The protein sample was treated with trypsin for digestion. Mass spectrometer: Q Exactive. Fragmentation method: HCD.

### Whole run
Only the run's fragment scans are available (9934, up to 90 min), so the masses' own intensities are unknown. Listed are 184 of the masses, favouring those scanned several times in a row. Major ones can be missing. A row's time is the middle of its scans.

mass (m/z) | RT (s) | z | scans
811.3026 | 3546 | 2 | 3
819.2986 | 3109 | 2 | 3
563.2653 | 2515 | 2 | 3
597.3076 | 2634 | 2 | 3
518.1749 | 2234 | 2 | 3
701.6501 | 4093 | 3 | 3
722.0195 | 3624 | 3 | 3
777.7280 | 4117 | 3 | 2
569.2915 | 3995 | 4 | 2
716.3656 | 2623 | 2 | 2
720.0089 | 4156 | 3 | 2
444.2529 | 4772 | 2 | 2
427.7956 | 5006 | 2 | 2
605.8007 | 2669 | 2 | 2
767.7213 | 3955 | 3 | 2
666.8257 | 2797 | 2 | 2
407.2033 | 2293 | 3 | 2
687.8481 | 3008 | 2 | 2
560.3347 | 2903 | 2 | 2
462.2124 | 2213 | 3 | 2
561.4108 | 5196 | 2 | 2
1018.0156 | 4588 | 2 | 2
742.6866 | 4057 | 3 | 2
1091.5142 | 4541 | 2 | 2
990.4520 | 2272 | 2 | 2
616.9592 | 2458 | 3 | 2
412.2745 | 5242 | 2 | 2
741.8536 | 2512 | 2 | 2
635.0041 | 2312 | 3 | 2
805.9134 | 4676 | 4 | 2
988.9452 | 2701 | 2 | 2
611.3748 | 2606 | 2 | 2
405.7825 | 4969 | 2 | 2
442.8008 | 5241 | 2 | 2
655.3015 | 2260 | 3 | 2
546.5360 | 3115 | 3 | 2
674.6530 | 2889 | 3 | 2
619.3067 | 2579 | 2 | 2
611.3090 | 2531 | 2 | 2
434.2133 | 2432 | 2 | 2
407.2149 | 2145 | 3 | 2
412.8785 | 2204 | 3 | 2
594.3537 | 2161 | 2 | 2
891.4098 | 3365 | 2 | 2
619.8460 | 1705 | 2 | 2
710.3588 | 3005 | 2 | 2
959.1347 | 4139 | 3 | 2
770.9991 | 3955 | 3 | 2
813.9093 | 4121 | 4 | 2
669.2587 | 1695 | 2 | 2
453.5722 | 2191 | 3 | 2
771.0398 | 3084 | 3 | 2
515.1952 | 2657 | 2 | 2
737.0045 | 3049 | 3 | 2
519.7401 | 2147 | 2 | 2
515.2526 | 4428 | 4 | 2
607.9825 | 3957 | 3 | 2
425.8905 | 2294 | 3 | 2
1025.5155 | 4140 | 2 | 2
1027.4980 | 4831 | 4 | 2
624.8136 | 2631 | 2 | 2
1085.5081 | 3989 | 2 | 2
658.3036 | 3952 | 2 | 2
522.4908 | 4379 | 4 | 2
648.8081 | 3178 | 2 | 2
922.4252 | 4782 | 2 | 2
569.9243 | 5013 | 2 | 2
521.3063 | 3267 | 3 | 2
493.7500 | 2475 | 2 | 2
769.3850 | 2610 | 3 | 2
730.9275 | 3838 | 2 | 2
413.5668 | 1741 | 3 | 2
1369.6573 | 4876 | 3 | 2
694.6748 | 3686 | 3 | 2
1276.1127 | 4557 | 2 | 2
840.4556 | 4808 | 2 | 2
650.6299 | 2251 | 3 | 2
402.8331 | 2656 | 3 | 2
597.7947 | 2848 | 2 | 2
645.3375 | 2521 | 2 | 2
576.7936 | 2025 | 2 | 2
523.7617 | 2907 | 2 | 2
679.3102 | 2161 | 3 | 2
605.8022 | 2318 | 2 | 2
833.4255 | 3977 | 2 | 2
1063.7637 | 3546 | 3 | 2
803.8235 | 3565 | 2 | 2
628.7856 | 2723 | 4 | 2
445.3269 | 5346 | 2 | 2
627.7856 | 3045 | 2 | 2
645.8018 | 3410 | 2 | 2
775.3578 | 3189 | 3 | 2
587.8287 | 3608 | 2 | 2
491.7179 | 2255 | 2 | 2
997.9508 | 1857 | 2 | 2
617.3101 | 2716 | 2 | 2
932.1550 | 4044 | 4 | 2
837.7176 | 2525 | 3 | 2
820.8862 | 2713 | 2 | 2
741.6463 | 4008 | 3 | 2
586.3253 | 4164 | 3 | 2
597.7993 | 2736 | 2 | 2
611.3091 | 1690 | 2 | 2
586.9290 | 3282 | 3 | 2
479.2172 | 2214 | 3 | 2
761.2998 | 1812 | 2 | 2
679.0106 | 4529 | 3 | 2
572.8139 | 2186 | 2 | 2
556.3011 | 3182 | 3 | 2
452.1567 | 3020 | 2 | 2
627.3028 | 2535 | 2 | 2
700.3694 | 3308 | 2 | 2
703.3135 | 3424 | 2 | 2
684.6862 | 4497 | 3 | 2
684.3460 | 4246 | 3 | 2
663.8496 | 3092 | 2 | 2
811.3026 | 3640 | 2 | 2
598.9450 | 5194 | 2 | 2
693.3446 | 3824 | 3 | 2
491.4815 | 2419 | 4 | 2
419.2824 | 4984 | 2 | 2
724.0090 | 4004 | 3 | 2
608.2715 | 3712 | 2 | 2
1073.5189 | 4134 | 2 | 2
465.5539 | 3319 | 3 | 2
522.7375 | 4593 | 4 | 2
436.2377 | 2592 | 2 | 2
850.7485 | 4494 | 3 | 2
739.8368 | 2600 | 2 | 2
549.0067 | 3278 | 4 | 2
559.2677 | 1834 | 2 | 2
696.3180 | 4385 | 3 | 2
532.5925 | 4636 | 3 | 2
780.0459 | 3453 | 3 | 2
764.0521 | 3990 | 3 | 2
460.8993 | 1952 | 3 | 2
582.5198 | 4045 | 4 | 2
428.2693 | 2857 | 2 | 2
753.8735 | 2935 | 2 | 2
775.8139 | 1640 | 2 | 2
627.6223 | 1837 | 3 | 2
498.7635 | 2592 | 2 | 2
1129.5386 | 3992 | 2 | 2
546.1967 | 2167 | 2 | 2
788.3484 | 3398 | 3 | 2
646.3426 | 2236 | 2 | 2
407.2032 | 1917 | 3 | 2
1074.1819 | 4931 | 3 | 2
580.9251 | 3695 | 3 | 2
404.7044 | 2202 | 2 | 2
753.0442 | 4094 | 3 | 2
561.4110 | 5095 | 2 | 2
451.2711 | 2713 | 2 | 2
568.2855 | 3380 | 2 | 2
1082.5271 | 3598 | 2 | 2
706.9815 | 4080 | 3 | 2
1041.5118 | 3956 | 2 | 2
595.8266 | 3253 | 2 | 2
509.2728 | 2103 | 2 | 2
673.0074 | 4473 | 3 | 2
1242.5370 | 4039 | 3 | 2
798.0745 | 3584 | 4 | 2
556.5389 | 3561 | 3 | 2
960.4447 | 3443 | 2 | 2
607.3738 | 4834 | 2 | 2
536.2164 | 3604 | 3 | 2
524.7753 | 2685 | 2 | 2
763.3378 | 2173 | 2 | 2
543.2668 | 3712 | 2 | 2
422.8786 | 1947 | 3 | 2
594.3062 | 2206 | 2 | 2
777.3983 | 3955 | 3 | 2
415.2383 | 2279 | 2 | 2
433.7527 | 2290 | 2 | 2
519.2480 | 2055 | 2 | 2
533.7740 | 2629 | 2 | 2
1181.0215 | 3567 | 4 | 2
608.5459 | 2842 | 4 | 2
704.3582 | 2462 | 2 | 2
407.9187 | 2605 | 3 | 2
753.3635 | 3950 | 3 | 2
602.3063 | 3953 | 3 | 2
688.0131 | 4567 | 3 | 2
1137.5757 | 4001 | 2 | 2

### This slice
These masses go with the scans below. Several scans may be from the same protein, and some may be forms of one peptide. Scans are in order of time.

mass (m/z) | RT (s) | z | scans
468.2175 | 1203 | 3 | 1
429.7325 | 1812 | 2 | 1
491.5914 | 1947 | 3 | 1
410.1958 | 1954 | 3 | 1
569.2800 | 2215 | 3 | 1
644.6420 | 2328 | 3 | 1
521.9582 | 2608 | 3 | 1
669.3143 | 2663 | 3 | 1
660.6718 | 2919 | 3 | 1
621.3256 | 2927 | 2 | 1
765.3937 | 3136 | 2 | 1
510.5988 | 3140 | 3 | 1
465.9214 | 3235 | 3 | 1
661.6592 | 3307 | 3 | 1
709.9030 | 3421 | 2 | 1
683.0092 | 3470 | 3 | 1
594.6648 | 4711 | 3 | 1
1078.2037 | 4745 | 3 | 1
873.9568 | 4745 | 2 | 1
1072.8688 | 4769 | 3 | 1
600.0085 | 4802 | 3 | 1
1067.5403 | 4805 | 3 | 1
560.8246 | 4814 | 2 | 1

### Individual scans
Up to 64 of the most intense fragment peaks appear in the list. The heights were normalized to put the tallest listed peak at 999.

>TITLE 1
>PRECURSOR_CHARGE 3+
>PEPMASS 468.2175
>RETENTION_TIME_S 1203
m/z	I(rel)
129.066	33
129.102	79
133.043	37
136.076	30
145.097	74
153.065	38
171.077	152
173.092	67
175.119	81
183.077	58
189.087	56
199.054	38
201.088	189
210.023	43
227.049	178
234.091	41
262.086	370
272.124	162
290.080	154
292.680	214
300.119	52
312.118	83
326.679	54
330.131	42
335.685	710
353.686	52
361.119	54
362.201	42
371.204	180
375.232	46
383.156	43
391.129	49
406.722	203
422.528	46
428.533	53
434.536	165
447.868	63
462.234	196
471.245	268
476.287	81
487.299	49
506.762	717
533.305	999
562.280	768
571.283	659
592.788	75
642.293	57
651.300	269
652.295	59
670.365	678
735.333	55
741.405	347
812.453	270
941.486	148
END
Peptide call: TC(cam)EAEAAHGTVTR, probability 99%
What each peak is:
y1: 175.12
y3: 375.23
y4: 476.29
y5: 533.31
y6: 670.37
y6²⁺: 335.69
y7: 741.41
y7²⁺: 371.20
y8²⁺: 406.72
y9: 941.49
y9²⁺: 471.25
y10²⁺: 506.76
y11²⁺: 571.28
y12²⁺: 651.30
y12³⁺: 434.54
b2: 262.09
b3: 391.13
y6-H2O²⁺: 326.68
y7-H2O²⁺: 362.20
y9-H2O²⁺: 462.23
y11-H2O²⁺: 562.28
y12-H2O²⁺: 642.29
a2: 234.09
internal EA-CO: 173.09
internal EA-H2O: 183.08
internal EA: 201.09
internal AEA: 272.12
internal C(cam)E: 290.08
internal EAE-H2O: 312.12
internal EAE: 330.13
internal C(cam)EA: 361.12
immonium C(cam): 133.04

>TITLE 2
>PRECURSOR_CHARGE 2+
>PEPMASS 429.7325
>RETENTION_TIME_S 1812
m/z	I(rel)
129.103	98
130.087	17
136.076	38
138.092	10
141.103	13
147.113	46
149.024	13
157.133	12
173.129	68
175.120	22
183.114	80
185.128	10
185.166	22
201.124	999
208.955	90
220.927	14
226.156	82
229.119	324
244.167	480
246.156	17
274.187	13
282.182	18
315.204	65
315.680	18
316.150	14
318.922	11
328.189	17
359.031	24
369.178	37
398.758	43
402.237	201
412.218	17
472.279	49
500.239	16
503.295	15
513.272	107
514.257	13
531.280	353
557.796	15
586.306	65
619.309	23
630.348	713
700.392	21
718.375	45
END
Peptide call: DLVESAPK, probability 99%
What each peak is:
y1: 147.11
y2: 244.17
y3: 315.20
y4: 402.24
y5: 531.28
y6: 630.35
y6²⁺: 315.68
b2: 229.12
b3: 328.19
y1-H2O: 129.10
y1-NH3: 130.09
y2-H2O: 226.16
y5-H2O: 513.27
y5-NH3: 514.26
a2: 201.12
internal VES: 316.15

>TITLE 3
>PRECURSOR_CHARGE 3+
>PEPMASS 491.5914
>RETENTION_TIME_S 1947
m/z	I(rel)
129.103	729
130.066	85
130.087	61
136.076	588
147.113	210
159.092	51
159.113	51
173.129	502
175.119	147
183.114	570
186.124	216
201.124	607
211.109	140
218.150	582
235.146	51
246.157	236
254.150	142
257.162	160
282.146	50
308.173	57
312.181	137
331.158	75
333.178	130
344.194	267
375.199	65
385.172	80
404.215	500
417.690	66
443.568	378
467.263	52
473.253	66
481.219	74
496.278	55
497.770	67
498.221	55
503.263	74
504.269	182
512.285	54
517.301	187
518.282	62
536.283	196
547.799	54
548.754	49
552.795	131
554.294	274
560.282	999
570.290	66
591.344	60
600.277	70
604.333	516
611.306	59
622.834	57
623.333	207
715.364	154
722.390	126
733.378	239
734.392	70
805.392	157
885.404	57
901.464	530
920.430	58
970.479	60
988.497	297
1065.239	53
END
Peptide call: EVAGKSPAESIADAK, probability 99%
What each peak is:
y1: 147.11
y2: 218.15
y3: 333.18
y4: 404.22
y5: 517.30
y6: 604.33
y7: 733.38
y9: 901.46
y10: 988.50
y13²⁺: 622.83
y1-H2O: 129.10
y1-NH3: 130.09
y7-H2O: 715.36
y10-H2O: 970.48
b2-H2O: 211.11
b3-H2O: 282.15
b5-H2O: 467.26
b6-H2O: 554.29
b8-H2O: 722.39
a2: 201.12
internal AGK: 257.16
internal AGKS: 344.19
internal SPAE: 385.17
Likely also present: NAHSATTWSGQYVGGAEAR (4+), giving y1 175.12, y2 246.16, y3 375.20, b5 481.22, y5 503.26, y6 560.28

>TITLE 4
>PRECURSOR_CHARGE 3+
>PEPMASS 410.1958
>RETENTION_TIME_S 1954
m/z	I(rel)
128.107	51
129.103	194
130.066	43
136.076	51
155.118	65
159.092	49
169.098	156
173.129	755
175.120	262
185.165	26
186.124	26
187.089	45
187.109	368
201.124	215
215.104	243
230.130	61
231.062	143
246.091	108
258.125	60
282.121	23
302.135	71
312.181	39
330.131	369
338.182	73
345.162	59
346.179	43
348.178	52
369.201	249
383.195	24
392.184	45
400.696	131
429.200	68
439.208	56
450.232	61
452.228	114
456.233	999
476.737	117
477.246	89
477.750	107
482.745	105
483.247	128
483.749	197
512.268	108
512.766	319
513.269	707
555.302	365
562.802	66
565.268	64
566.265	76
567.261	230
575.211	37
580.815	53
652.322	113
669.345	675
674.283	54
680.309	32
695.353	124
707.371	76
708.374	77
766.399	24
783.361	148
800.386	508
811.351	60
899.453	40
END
Peptide call: VDDVMNVSGHR, probability 99%
What each peak is:
y1: 175.12
y2: 312.18
y3: 369.20
y4: 456.23
y5: 555.30
y6: 669.35
y7: 800.39
y7²⁺: 400.70
y8: 899.45
y8²⁺: 450.23
b2: 215.10
b3: 330.13
b4: 429.20
b6: 674.28
y4-NH3: 439.21
y6-NH3: 652.32
y7-NH3: 783.36
y7-NH3²⁺: 392.18
a2: 187.11
a3: 302.14
internal DD: 231.06
internal MN: 246.09
internal SGH: 282.12
internal VMN: 345.16

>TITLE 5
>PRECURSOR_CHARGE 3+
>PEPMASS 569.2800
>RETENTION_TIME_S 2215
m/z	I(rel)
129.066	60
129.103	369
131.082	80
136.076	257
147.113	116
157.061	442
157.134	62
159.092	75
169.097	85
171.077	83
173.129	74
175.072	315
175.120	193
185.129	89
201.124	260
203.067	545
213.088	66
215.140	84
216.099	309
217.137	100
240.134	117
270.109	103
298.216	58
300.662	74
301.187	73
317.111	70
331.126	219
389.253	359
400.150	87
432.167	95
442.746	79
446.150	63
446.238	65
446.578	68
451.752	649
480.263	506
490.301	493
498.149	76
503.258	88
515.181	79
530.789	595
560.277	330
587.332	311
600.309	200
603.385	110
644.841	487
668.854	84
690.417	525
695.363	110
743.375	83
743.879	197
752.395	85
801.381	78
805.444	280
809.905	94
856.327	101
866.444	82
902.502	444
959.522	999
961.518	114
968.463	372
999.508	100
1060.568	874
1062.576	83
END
Peptide call: SDNTDITGPDSLTGGKK, probability 99%
What each peak is:
y1: 147.11
y4: 389.25
y5: 490.30
y6: 603.39
y7: 690.42
y8: 805.44
y9: 902.50
y9²⁺: 451.75
y10: 959.52
y10²⁺: 480.26
y11: 1060.57
y11²⁺: 530.79
y12²⁺: 587.33
y13²⁺: 644.84
y14²⁺: 695.36
y15²⁺: 752.40
y16²⁺: 809.91
b2: 203.07
b3: 317.11
y1-H2O: 129.10
y9-H2O²⁺: 442.75
y15-NH3²⁺: 743.88
y16-NH3²⁺: 801.38
b4-H2O: 400.15
b5-H2O: 515.18
a2: 175.07
internal SL-CO: 173.13
internal SL: 201.12
internal PD: 213.09
internal IT: 215.14
internal NT: 216.10
internal GPD: 270.11
internal DNT: 331.13

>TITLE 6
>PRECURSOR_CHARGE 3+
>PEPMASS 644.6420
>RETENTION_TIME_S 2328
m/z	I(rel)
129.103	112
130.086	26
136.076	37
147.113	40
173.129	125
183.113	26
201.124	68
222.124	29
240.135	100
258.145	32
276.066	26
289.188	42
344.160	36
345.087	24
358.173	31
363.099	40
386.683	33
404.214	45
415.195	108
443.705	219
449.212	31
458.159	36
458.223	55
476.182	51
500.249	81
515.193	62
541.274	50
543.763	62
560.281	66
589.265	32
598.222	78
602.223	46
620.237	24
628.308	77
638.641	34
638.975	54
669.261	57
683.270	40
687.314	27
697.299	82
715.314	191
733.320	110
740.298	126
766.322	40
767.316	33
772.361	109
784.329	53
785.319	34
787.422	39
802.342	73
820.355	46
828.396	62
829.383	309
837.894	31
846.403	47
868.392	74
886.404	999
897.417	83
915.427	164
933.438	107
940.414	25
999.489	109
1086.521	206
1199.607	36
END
Peptide call: EKC(cam)DSIISIGGGSSHDAAK, probability 99%
What each peak is:
y1: 147.11
y3: 289.19
y4: 404.21
y5: 541.27
y6: 628.31
y7²⁺: 358.17
y8: 772.36
y8²⁺: 386.68
y9: 829.38
y9²⁺: 415.20
y10: 886.40
y10²⁺: 443.71
y11: 999.49
y11²⁺: 500.25
y12: 1086.52
y12²⁺: 543.76
y13: 1199.61
y17²⁺: 837.89
b2: 258.15
b5: 620.24
b6: 733.32
b7: 846.40
b8: 933.44
y1-H2O: 129.10
y1-NH3: 130.09
y2-NH3: 201.12
y10-H2O: 868.39
b2-H2O: 240.14
b4-H2O: 515.19
b5-H2O: 602.22
b6-H2O: 715.31
b7-H2O: 828.40
b8-H2O: 915.43
p-H2O³⁺: 638.64
p-NH3³⁺: 638.98
internal C(cam)D: 276.07
internal C(cam)DS-H2O: 345.09
internal C(cam)DS: 363.10
internal C(cam)DSI: 476.18

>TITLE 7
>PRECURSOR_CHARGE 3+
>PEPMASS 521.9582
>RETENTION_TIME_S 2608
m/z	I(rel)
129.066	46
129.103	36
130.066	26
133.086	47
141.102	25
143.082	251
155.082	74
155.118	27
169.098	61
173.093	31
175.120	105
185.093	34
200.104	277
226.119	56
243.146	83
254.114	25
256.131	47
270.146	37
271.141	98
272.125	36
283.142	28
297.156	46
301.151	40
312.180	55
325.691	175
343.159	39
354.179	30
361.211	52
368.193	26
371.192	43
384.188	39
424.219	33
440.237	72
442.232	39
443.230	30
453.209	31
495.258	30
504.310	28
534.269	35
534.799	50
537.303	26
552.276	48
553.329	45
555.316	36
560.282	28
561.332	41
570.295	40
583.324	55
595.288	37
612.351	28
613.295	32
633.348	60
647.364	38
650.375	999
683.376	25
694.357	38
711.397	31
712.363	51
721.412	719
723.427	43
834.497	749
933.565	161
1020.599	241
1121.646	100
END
Peptide call: AAGAATTSVIAPLQHR, probability 99%
What each peak is:
y1: 175.12
y2: 312.18
y3: 440.24
y5: 650.38
y5²⁺: 325.69
y6: 721.41
y6²⁺: 361.21
y7: 834.50
y8: 933.57
y9: 1020.60
y10: 1121.65
y10²⁺: 561.33
y12²⁺: 647.36
y14²⁺: 711.40
b2: 143.08
b3: 200.10
b4: 271.14
b6: 443.23
y5-NH3: 633.35
b8-H2O: 613.30
b9-H2O: 712.36
a4: 243.15
internal AG: 129.07
internal AP-CO: 141.10
internal AT-H2O: 155.08
internal AP: 169.10
internal AT: 173.09
internal GAAT: 301.15

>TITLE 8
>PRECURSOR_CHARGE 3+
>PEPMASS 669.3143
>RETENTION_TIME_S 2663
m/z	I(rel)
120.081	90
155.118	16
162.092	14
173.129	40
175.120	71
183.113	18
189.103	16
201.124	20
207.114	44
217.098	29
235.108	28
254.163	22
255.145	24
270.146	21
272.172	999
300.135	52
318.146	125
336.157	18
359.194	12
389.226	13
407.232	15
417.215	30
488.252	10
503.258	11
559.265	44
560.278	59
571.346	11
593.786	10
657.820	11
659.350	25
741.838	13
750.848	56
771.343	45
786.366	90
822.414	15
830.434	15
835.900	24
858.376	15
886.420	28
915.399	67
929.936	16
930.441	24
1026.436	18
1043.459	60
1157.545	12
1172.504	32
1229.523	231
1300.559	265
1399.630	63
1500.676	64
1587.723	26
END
Peptide call: FSTVAGEQGSPDTWRDPR, probability 99%
What each peak is:
y1: 175.12
y2: 272.17
y6: 830.43
y10²⁺: 593.79
y11²⁺: 657.82
y13: 1500.68
y13²⁺: 750.85
y14²⁺: 786.37
y15²⁺: 835.90
y16²⁺: 886.42
y17²⁺: 929.94
b2: 235.11
b3: 336.16
y2-H2O: 254.16
y2-NH3: 255.15
y13-H2O²⁺: 741.84
b2-H2O: 217.10
b3-H2O: 318.15
b4-H2O: 417.22
b5-H2O: 488.25
a2: 207.11
internal TV-CO: 173.13
internal TV-H2O: 183.11
internal TV: 201.12
internal STVA: 359.19
internal DTWR: 559.27
internal PDTWRD: 771.34
immonium F: 120.08
y17²⁺+i: 930.44

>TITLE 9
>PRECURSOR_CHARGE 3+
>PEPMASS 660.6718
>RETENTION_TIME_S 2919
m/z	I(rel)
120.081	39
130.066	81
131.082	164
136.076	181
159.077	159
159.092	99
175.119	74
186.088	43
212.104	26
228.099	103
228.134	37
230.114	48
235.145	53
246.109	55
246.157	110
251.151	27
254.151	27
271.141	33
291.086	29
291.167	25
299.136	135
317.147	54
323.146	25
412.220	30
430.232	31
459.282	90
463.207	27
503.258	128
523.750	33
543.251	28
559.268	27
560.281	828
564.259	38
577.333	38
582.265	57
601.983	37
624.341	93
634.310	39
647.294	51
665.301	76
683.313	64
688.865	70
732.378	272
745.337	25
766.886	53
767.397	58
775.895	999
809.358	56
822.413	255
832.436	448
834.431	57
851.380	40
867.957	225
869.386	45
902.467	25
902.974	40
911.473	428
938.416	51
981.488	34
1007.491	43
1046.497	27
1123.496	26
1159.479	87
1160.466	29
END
Peptide call: SASALSSEQSDRLASTLTR, probability 99%
What each peak is:
y1: 175.12
y5: 577.33
y8²⁺: 459.28
y11²⁺: 624.34
y12²⁺: 688.87
y13²⁺: 732.38
y14²⁺: 775.90
y15²⁺: 832.44
y16²⁺: 867.96
y17²⁺: 911.47
b2: 159.08
b3: 246.11
b4: 317.15
b5: 430.23
y14-H2O²⁺: 766.89
y17-H2O²⁺: 902.47
b3-H2O: 228.10
b4-H2O: 299.14
b5-H2O: 412.22
a2: 131.08
internal ASA-H2O: 212.10
internal ASA: 230.11
y17-H2O²⁺+i: 902.97
Likely also present: LHDEDHTVVASNNGPAFTVEVDGSK (4+), giving b2 251.15, y3 291.17, y6 634.31, y9 981.49, b9 1046.50

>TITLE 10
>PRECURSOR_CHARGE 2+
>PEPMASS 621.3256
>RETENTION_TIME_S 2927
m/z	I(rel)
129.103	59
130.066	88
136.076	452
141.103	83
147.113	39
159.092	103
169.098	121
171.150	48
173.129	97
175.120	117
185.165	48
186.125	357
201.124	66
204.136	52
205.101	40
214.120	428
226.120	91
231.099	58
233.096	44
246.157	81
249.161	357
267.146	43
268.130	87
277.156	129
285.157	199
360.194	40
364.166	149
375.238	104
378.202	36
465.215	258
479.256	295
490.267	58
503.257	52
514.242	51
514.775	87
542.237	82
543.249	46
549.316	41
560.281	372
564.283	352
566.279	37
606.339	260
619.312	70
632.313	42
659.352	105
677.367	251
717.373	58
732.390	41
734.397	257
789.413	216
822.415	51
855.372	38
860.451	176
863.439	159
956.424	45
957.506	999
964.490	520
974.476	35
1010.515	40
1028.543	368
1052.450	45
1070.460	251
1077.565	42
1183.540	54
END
Peptide call: NVAPAGLEDSLR, probability 99%
What each peak is:
y1: 175.12
y3: 375.24
y4: 490.27
y5: 619.31
y6: 732.39
y7: 789.41
y8: 860.45
y9: 957.51
y9²⁺: 479.26
y10: 1028.54
y10²⁺: 514.78
b2: 214.12
b3: 285.16
b3-H2O: 267.15
b3-NH3: 268.13
a2: 186.13
internal AP-CO: 141.10
internal AP: 169.10
internal SL-CO: 173.13
internal SL: 201.12
internal PAG: 226.12

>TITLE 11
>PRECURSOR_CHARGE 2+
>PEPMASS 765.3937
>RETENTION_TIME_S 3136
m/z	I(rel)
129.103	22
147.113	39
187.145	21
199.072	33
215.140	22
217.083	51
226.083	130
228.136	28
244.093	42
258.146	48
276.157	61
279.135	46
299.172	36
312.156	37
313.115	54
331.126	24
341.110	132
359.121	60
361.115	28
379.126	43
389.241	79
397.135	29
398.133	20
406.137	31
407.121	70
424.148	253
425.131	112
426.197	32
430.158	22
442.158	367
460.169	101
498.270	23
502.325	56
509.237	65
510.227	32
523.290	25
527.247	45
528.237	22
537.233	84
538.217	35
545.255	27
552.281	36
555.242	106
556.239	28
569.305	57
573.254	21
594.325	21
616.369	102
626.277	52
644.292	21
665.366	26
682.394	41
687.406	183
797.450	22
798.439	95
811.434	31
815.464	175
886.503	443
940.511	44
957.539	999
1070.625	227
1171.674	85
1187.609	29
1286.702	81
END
Peptide call: ENDTIAAQANLLEK, probability 99%
What each peak is:
y1: 147.11
y2: 276.16
y3: 389.24
y4: 502.33
y5: 616.37
y6: 687.41
y7: 815.46
y8: 886.50
y9: 957.54
y10: 1070.63
y11: 1171.67
y12: 1286.70
b2: 244.09
b3: 359.12
b4: 460.17
b5: 573.25
b6: 644.29
y1-H2O: 129.10
y2-H2O: 258.15
y7-H2O: 797.45
y7-NH3: 798.44
y9-NH3: 940.51
b2-H2O: 226.08
b3-H2O: 341.11
b4-H2O: 442.16
b5-H2O: 555.24
b6-H2O: 626.28
a3: 331.13
a5: 545.26
internal TI-CO: 187.15
internal DT-H2O: 199.07
internal TI: 215.14
internal DT: 217.08
internal NL: 228.14
internal ANL: 299.17

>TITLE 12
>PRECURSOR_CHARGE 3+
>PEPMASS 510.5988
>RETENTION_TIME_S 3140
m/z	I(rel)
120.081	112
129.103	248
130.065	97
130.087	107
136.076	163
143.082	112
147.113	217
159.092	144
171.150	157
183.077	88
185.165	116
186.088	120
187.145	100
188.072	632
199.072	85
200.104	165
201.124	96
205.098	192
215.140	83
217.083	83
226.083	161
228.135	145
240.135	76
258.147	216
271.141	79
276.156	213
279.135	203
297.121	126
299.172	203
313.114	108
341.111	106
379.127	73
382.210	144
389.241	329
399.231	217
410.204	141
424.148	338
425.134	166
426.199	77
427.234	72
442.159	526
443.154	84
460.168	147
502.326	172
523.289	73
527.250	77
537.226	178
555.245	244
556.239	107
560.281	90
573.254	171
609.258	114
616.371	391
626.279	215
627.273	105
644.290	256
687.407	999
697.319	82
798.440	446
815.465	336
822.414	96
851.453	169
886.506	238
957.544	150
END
Same neutral mass as scan 11, at another charge and at about the same time. Shared peaks include scan 11's y2, y3, y4, y5, y6, y7, y8 and y9.
Peptide call: ENDTIAAQANLLEK, probability 99%
What each peak is:
y1: 147.11
y2: 276.16
y3: 389.24
y4: 502.33
y5: 616.37
y6: 687.41
y7: 815.47
y8: 886.51
y9: 957.54
b4: 460.17
b5: 573.25
b6: 644.29
y1-H2O: 129.10
y1-NH3: 130.09
y2-H2O: 258.15
y7-NH3: 798.44
y7-H2O²⁺: 399.23
b2-H2O: 226.08
b3-H2O: 341.11
b4-H2O: 442.16
b5-H2O: 555.25
b6-H2O: 626.28
b7-H2O: 697.32
internal AA: 143.08
internal AN: 186.09
internal TI-CO: 187.15
internal DT-H2O: 199.07
internal AQ: 200.10
internal TI: 215.14
internal DT: 217.08
internal NL: 228.14
internal AAQ: 271.14
internal ANL: 299.17
internal QANL: 427.23

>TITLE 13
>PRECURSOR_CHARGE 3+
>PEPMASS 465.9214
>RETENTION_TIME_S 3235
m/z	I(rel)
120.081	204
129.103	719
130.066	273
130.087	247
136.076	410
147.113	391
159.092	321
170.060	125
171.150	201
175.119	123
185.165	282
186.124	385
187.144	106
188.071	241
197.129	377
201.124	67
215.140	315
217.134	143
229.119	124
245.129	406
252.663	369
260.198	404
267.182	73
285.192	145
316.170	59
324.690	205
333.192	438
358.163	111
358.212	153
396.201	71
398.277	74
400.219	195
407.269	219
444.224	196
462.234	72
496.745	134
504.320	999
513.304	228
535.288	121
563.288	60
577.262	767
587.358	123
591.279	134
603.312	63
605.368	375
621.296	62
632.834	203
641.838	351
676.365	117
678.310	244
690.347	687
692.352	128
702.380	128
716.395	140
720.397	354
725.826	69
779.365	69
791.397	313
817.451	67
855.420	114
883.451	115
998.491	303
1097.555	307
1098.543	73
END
Peptide call: LGKVDYDTPFIK, probability 99%
What each peak is:
y1: 147.11
y2: 260.20
y3: 407.27
y4: 504.32
y4²⁺: 252.66
y5: 605.37
y6: 720.40
y7: 883.45
y8: 998.49
y9: 1097.56
y11²⁺: 641.84
b4: 398.28
b5: 513.30
b6: 676.37
b7: 791.40
b7²⁺: 396.20
y1-H2O: 129.10
y1-NH3: 130.09
y5-H2O: 587.36
y6-H2O: 702.38
y11-H2O²⁺: 632.83
internal GK: 186.12
internal PF-CO: 217.13
internal PF: 245.13
internal GKV: 285.19
internal PFI: 358.21
internal GKVD: 400.22
immonium F: 120.08
immonium Y: 136.08

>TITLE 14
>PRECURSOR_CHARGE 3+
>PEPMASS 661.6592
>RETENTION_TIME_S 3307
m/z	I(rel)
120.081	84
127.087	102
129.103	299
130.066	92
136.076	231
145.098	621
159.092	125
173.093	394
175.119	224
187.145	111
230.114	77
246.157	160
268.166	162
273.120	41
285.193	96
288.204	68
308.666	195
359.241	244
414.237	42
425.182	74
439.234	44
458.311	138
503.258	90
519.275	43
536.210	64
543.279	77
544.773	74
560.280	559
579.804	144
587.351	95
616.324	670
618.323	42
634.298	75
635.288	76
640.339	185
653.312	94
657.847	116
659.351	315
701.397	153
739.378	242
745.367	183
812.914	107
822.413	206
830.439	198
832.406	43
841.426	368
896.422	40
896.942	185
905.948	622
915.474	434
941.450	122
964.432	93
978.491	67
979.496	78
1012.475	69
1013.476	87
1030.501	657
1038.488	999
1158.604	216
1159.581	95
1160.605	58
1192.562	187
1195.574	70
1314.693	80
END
Peptide call: TAEGFYGVKN(deam)GIEPC(cam)IAR, probability 99%
What each peak is:
y1: 175.12
y2: 246.16
y3: 359.24
y4: 519.28
y5: 616.32
y5²⁺: 308.67
y6: 745.37
y8: 915.47
y9: 1030.50
y10: 1158.60
y10²⁺: 579.80
y12: 1314.69
y12²⁺: 657.85
y13²⁺: 739.38
y14²⁺: 812.91
y15²⁺: 841.43
y16²⁺: 905.95
b2: 173.09
y9-NH3: 1013.48
y16-H2O²⁺: 896.94
b17-NH3²⁺: 896.42
a2: 145.10
internal GVK: 285.19
internal KN(deam)GI: 414.24
internal GFYG: 425.18
immonium F: 120.08
immonium Y: 136.08

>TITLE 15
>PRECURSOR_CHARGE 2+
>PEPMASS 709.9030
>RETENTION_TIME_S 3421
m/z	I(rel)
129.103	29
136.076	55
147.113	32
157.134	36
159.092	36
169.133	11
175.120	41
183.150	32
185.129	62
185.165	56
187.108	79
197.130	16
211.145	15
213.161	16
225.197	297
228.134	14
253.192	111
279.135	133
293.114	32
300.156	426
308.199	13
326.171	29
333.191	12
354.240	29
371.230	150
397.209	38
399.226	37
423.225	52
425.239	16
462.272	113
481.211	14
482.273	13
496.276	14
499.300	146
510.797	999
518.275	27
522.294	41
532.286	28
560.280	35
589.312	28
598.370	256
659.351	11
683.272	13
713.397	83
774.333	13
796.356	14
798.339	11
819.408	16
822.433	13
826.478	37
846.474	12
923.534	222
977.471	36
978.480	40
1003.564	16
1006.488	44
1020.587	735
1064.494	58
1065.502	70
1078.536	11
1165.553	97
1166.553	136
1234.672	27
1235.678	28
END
Peptide call: IADVPPLDVPVQR, probability 99%
What each peak is:
y1: 175.12
y4: 499.30
y5: 598.37
y6: 713.40
y7: 826.48
y8: 923.53
y8²⁺: 462.27
y9: 1020.59
y9²⁺: 510.80
b2: 185.13
b3: 300.16
b4: 399.23
b5: 496.28
y4-NH3: 482.27
y9-NH3: 1003.56
a2: 157.13
a4: 371.23
internal VP-CO: 169.13
internal PL-CO: 183.15
internal VP: 197.13
internal PL: 211.15
internal VQ: 228.13
internal PPL: 308.20
internal PLD: 326.17
internal PPLD: 423.23
internal PLDV: 425.24
internal PPLDV: 522.29

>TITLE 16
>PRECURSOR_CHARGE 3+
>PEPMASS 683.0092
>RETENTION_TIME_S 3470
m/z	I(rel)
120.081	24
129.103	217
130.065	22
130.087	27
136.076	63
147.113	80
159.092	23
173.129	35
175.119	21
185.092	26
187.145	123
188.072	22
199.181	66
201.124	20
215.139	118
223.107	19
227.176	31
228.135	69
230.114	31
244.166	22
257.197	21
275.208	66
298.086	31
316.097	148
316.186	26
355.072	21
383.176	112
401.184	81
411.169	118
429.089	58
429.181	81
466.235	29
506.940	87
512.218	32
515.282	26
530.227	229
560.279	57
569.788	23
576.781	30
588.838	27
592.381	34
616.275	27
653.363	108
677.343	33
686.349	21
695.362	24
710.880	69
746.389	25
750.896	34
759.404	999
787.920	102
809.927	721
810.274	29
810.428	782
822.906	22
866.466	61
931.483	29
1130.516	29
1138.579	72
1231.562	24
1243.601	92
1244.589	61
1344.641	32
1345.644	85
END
Peptide call: C(pyrocam)ATITPDEARVEEFGLKK, probability 70%
What each peak is:
y1: 147.11
y2: 275.21
y5: 592.38
y10²⁺: 588.84
y11²⁺: 653.36
y12²⁺: 710.88
y13²⁺: 759.40
y14²⁺: 809.93
y15²⁺: 866.47
b3: 316.10
b4: 429.18
b5: 530.23
y1-H2O: 129.10
y1-NH3: 130.09
y2-H2O: 257.20
y13-NH3²⁺: 750.90
b3-H2O: 298.09
b4-H2O: 411.17
b5-H2O: 512.22
a4: 401.18
p-NH3³⁺: 677.34
internal TI-CO: 187.15
internal TI: 215.14
internal TIT: 316.19
immonium F: 120.08
y14²⁺+i: 810.43

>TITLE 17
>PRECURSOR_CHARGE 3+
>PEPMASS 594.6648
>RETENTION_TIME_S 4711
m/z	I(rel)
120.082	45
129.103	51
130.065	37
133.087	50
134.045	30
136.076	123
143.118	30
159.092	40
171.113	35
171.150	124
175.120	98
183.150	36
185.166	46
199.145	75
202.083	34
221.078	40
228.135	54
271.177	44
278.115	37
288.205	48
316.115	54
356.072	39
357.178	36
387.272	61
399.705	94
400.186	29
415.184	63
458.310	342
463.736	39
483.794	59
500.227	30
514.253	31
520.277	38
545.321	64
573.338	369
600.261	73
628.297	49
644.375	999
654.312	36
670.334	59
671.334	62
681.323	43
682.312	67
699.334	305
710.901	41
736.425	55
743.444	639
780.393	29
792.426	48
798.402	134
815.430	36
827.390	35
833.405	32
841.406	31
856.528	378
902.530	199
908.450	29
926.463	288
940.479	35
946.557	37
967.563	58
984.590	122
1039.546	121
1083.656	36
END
Peptide call: VVGQDEAVQLVADAVIR, probability 99%
What each peak is:
y1: 175.12
y2: 288.21
y3: 387.27
y4: 458.31
y5: 573.34
y6: 644.38
y7: 743.44
y8: 856.53
y9: 984.59
y10: 1083.66
y15²⁺: 792.43
b2: 199.15
b6: 628.30
b7: 699.33
b8: 798.40
b9: 926.46
b10: 1039.55
y2-NH3: 271.18
y9-NH3: 967.56
y9-H2O²⁺: 483.79
b7-H2O: 681.32
b7-NH3: 682.31
b8-H2O: 780.39
b9-H2O: 908.45
a2: 171.15
a7: 671.33
internal AV-CO: 143.12
internal AV: 171.11
internal VQ: 228.14
internal DEA: 316.12
internal VADA: 357.18
internal VGQD: 400.19
internal DEAV: 415.18

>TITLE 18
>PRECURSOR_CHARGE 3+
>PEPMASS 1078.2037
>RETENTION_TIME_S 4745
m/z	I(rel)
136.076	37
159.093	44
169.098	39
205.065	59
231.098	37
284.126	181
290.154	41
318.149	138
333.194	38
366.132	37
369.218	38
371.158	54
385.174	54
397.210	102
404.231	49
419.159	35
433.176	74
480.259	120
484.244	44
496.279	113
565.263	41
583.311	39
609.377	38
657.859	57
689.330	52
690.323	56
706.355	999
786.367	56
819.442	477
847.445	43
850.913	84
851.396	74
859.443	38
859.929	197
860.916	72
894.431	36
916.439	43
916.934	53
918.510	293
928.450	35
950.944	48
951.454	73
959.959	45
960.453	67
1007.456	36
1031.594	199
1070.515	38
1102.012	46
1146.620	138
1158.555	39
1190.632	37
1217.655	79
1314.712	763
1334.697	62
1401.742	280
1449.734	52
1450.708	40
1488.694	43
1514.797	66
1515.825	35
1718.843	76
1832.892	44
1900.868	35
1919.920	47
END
Peptide call: M(ox)GIDSGLM(ox)GLGHSSITELSPADLVIPEGFTR, probability 99%
What each peak is:
y4: 480.26
y6: 706.36
y7: 819.44
y8: 918.51
y9: 1031.59
y10: 1146.62
y11: 1217.66
y12: 1314.71
y12²⁺: 657.86
y13: 1401.74
b2: 205.07
b3: 318.15
b4: 433.18
b7: 690.32
b10: 1007.46
b15: 1488.69
b18²⁺: 916.44
b19²⁺: 959.96
y6-NH3: 689.33
y28-NH3²⁺: 1449.73
b16-H2O²⁺: 786.37
b19-H2O: 1900.87
b19-H2O²⁺: 950.94
a3: 290.15
internal PA: 169.10
internal TE: 231.10
internal PAD: 284.13
internal LSPA: 369.22
internal SPAD: 371.16
internal PADL: 397.21
internal PADLV: 496.28
b18²⁺+i: 916.93
b19-H2O²⁺+i: 951.45
b19²⁺+i: 960.45

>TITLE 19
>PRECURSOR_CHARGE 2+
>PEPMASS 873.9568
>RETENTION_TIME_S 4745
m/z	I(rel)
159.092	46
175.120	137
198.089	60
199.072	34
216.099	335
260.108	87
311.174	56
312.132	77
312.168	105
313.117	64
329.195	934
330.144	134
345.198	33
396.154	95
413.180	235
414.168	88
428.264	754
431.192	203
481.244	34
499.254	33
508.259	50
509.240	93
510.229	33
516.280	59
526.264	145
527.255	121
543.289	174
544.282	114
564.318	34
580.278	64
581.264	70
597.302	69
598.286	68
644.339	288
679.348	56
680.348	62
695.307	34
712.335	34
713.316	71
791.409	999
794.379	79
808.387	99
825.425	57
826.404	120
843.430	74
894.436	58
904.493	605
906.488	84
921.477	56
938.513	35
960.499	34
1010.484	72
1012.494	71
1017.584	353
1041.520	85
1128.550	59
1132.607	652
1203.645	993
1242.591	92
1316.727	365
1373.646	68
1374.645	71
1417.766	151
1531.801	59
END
Peptide call: TNNTLADLIFTDVPGR, probability 99%
What each peak is:
y1: 175.12
y3: 329.20
y4: 428.26
y5: 543.29
y6: 644.34
y7: 791.41
y8: 904.49
y9: 1017.58
y10: 1132.61
y11: 1203.65
y12: 1316.73
y13: 1417.77
b2: 216.10
b3: 330.14
b4: 431.19
b8: 843.43
y3-NH3: 312.17
b2-H2O: 198.09
b2-NH3: 199.07
b3-H2O: 312.13
b3-NH3: 313.12
b4-H2O: 413.18
b4-NH3: 414.17
b5-H2O: 526.26
b6-H2O: 597.30
b6-NH3: 598.29
b7-H2O: 712.34
b7-NH3: 713.32
b8-NH3: 826.40

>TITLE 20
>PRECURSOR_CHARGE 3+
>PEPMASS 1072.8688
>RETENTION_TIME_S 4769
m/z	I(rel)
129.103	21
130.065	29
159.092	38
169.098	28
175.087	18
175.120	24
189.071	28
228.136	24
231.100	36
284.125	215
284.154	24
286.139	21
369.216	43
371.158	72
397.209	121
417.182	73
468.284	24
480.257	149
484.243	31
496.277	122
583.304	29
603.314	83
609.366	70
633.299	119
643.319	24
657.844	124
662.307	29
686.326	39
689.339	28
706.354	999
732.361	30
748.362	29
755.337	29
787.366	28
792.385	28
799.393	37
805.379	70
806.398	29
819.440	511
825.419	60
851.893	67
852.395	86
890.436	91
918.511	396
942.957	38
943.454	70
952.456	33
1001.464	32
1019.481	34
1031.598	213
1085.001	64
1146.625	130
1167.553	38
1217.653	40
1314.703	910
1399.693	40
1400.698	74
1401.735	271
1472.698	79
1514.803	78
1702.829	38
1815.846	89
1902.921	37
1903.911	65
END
Against scan 18, the neutral mass is about 16.00 Da lighter. Shared peaks include that scan's y7, y8, y9, y10, y11, y12, y12²⁺ and y13. Moved by the same mass: that scan's b4 to 417.18, b15 to 1472.70.
Peptide call: MGIDSGLM(ox)GLGHSSITELSPADLVIPEGFTR, probability 99%
What each peak is:
y1: 175.12
y4: 480.26
y6: 706.35
y7: 819.44
y8: 918.51
y9: 1031.60
y10: 1146.63
y11: 1217.65
y12: 1314.70
y12²⁺: 657.84
y13: 1401.74
y14: 1514.80
y27²⁺: 1400.70
b2: 189.07
b4: 417.18
b15: 1472.70
b16²⁺: 787.37
b17²⁺: 851.89
b18: 1815.85
b19: 1902.92
y6-NH3: 689.34
b19-H2O²⁺: 942.96
internal PA: 169.10
internal GLG: 228.14
internal TE: 231.10
internal PAD: 284.13
internal GID: 286.14
internal LSPA: 369.22
internal SPAD: 371.16
internal PADL: 397.21
internal PADLV: 496.28
internal PADLVI: 609.37
b17²⁺+i: 852.40
b19-H2O²⁺+i: 943.45
b19+i: 1903.91

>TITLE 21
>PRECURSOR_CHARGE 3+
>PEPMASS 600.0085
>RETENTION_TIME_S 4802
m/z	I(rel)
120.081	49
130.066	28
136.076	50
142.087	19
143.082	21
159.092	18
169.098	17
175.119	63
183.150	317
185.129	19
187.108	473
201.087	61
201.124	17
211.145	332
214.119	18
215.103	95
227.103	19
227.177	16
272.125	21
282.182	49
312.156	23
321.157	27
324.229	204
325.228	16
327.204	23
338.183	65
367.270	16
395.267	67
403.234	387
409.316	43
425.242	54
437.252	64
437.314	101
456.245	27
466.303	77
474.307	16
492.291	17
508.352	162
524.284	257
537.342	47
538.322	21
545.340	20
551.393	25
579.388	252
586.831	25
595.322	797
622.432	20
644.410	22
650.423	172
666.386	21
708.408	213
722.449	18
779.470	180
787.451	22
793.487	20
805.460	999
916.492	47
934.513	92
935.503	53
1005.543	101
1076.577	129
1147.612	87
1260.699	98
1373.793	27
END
Peptide call: DVPLILAAAEPIASVYR, probability 99%
What each peak is:
y1: 175.12
y2: 338.18
y3: 437.25
y4: 524.28
y5: 595.32
y6: 708.41
y7: 805.46
y7²⁺: 403.23
y8: 934.51
y9: 1005.54
y10: 1076.58
y11: 1147.61
y12: 1260.70
y13: 1373.79
b2: 215.10
b3: 312.16
b4: 425.24
b5: 538.32
b7: 722.45
b8: 793.49
y2-NH3: 321.16
y7-H2O: 787.45
y8-H2O: 916.49
a2: 187.11
internal AA: 143.08
internal PL-CO: 183.15
internal LA: 185.13
internal AE: 201.09
internal PL: 211.15
internal AAA: 214.12
internal EP: 227.10
internal LI: 227.18
internal AAE: 272.13
internal PIA: 282.18
internal PLI: 324.23
internal LAAA: 327.20
internal PLIL: 437.31
internal PLILA: 508.35
internal PLILAA: 579.39
immonium Y: 136.08

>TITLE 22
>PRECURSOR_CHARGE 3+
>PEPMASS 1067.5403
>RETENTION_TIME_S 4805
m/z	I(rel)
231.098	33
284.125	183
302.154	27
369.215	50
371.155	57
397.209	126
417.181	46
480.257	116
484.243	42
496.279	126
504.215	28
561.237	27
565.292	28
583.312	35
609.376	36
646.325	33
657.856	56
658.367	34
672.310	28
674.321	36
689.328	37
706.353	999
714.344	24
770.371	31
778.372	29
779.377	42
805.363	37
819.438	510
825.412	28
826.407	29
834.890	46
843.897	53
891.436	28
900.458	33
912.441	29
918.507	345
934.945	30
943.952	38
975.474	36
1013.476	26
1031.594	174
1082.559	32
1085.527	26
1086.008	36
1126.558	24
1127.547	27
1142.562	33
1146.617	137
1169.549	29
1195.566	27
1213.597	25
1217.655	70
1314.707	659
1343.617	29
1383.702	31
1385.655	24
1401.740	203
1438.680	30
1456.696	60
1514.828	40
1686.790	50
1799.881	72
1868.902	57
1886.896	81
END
Compared with scan 20, the neutral mass is about 15.99 Da lighter. Recurring here: scan 20's y8, y9, y10, y11, y12, y12²⁺, y13 and y14. Moved by the same mass, divided by the ion's charge: scan 20's b15 to 1456.70, b16²⁺ to 779.38, b17²⁺ to 843.90, b18 to 1799.88, b19 to 1886.90.
Peptide call: MGIDSGLMGLGHSSITELSPADLVIPEGFTR, probability 99%
What each peak is:
y4: 480.26
y6: 706.35
y7: 819.44
y8: 918.51
y9: 1031.59
y10: 1146.62
y11: 1217.66
y12: 1314.71
y12²⁺: 657.86
y13: 1401.74
y14: 1514.83
b3: 302.15
b4: 417.18
b5: 504.22
b6: 561.24
b7: 674.32
b8: 805.36
b10: 975.47
b12: 1169.55
b14: 1343.62
b14²⁺: 672.31
b15: 1456.70
b16²⁺: 779.38
b17: 1686.79
b17²⁺: 843.90
b18: 1799.88
b19: 1886.90
b19²⁺: 943.95
y6-NH3: 689.33
b15-H2O: 1438.68
b16-H2O²⁺: 770.37
b17-H2O²⁺: 834.89
b18-H2O²⁺: 891.44
b19-H2O: 1868.90
b19-H2O²⁺: 934.95
a7: 646.33
internal TE: 231.10
internal PAD: 284.13
internal LSPA: 369.22
internal SPAD: 371.16
internal PADL: 397.21
internal PADLV: 496.28

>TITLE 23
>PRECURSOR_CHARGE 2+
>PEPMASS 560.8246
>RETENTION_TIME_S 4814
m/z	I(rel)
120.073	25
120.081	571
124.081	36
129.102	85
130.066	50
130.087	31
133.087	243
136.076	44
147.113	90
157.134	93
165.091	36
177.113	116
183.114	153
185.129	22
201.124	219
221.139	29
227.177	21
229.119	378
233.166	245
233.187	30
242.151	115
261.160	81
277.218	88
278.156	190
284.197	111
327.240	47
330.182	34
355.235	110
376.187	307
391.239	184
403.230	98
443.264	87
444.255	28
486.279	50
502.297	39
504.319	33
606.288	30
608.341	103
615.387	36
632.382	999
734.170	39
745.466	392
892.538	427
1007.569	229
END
Peptide call: LDFIAGLLMK, probability 99%
What each peak is:
y1: 147.11
y2: 278.16
y3: 391.24
y4: 504.32
y6: 632.38
y7: 745.47
y8: 892.54
y9: 1007.57
b2: 229.12
b3: 376.19
y1-H2O: 129.10
y1-NH3: 130.09
a2: 201.12
internal IA-CO: 157.13
internal IA: 185.13
internal LL: 227.18
internal FI-CO: 233.17
internal IAG: 242.15
internal FI: 261.16
internal GLL: 284.20
internal IAGL: 355.24
immonium F: 120.08

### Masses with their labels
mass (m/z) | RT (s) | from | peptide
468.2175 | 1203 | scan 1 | TC(cam)EAEAAHGTVTR
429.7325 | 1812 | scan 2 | DLVESAPK
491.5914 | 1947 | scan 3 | EVAGKSPAESIADAK
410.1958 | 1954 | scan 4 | VDDVMNVSGHR
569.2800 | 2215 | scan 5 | SDNTDITGPDSLTGGKK
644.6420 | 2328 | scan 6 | EKC(cam)DSIISIGGGSSHDAAK
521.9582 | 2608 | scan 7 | AAGAATTSVIAPLQHR
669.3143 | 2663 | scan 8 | FSTVAGEQGSPDTWRDPR
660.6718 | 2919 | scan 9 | SASALSSEQSDRLASTLTR
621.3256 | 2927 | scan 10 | NVAPAGLEDSLR
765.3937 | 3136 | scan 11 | ENDTIAAQANLLEK
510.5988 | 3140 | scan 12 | ENDTIAAQANLLEK
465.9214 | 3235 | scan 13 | LGKVDYDTPFIK
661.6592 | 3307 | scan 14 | TAEGFYGVKN(deam)GIEPC(cam)IAR
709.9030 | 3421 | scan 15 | IADVPPLDVPVQR
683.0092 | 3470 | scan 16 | C(pyrocam)ATITPDEARVEEFGLKK (uncertain)
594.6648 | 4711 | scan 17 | VVGQDEAVQLVADAVIR
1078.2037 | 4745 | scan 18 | M(ox)GIDSGLM(ox)GLGHSSITELSPADLVIPEGFTR
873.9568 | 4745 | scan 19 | TNNTLADLIFTDVPGR
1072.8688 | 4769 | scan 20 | MGIDSGLM(ox)GLGHSSITELSPADLVIPEGFTR
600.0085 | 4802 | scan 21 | DVPLILAAAEPIASVYR
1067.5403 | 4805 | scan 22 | MGIDSGLMGLGHSSITELSPADLVIPEGFTR
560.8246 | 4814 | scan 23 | LDFIAGLLMK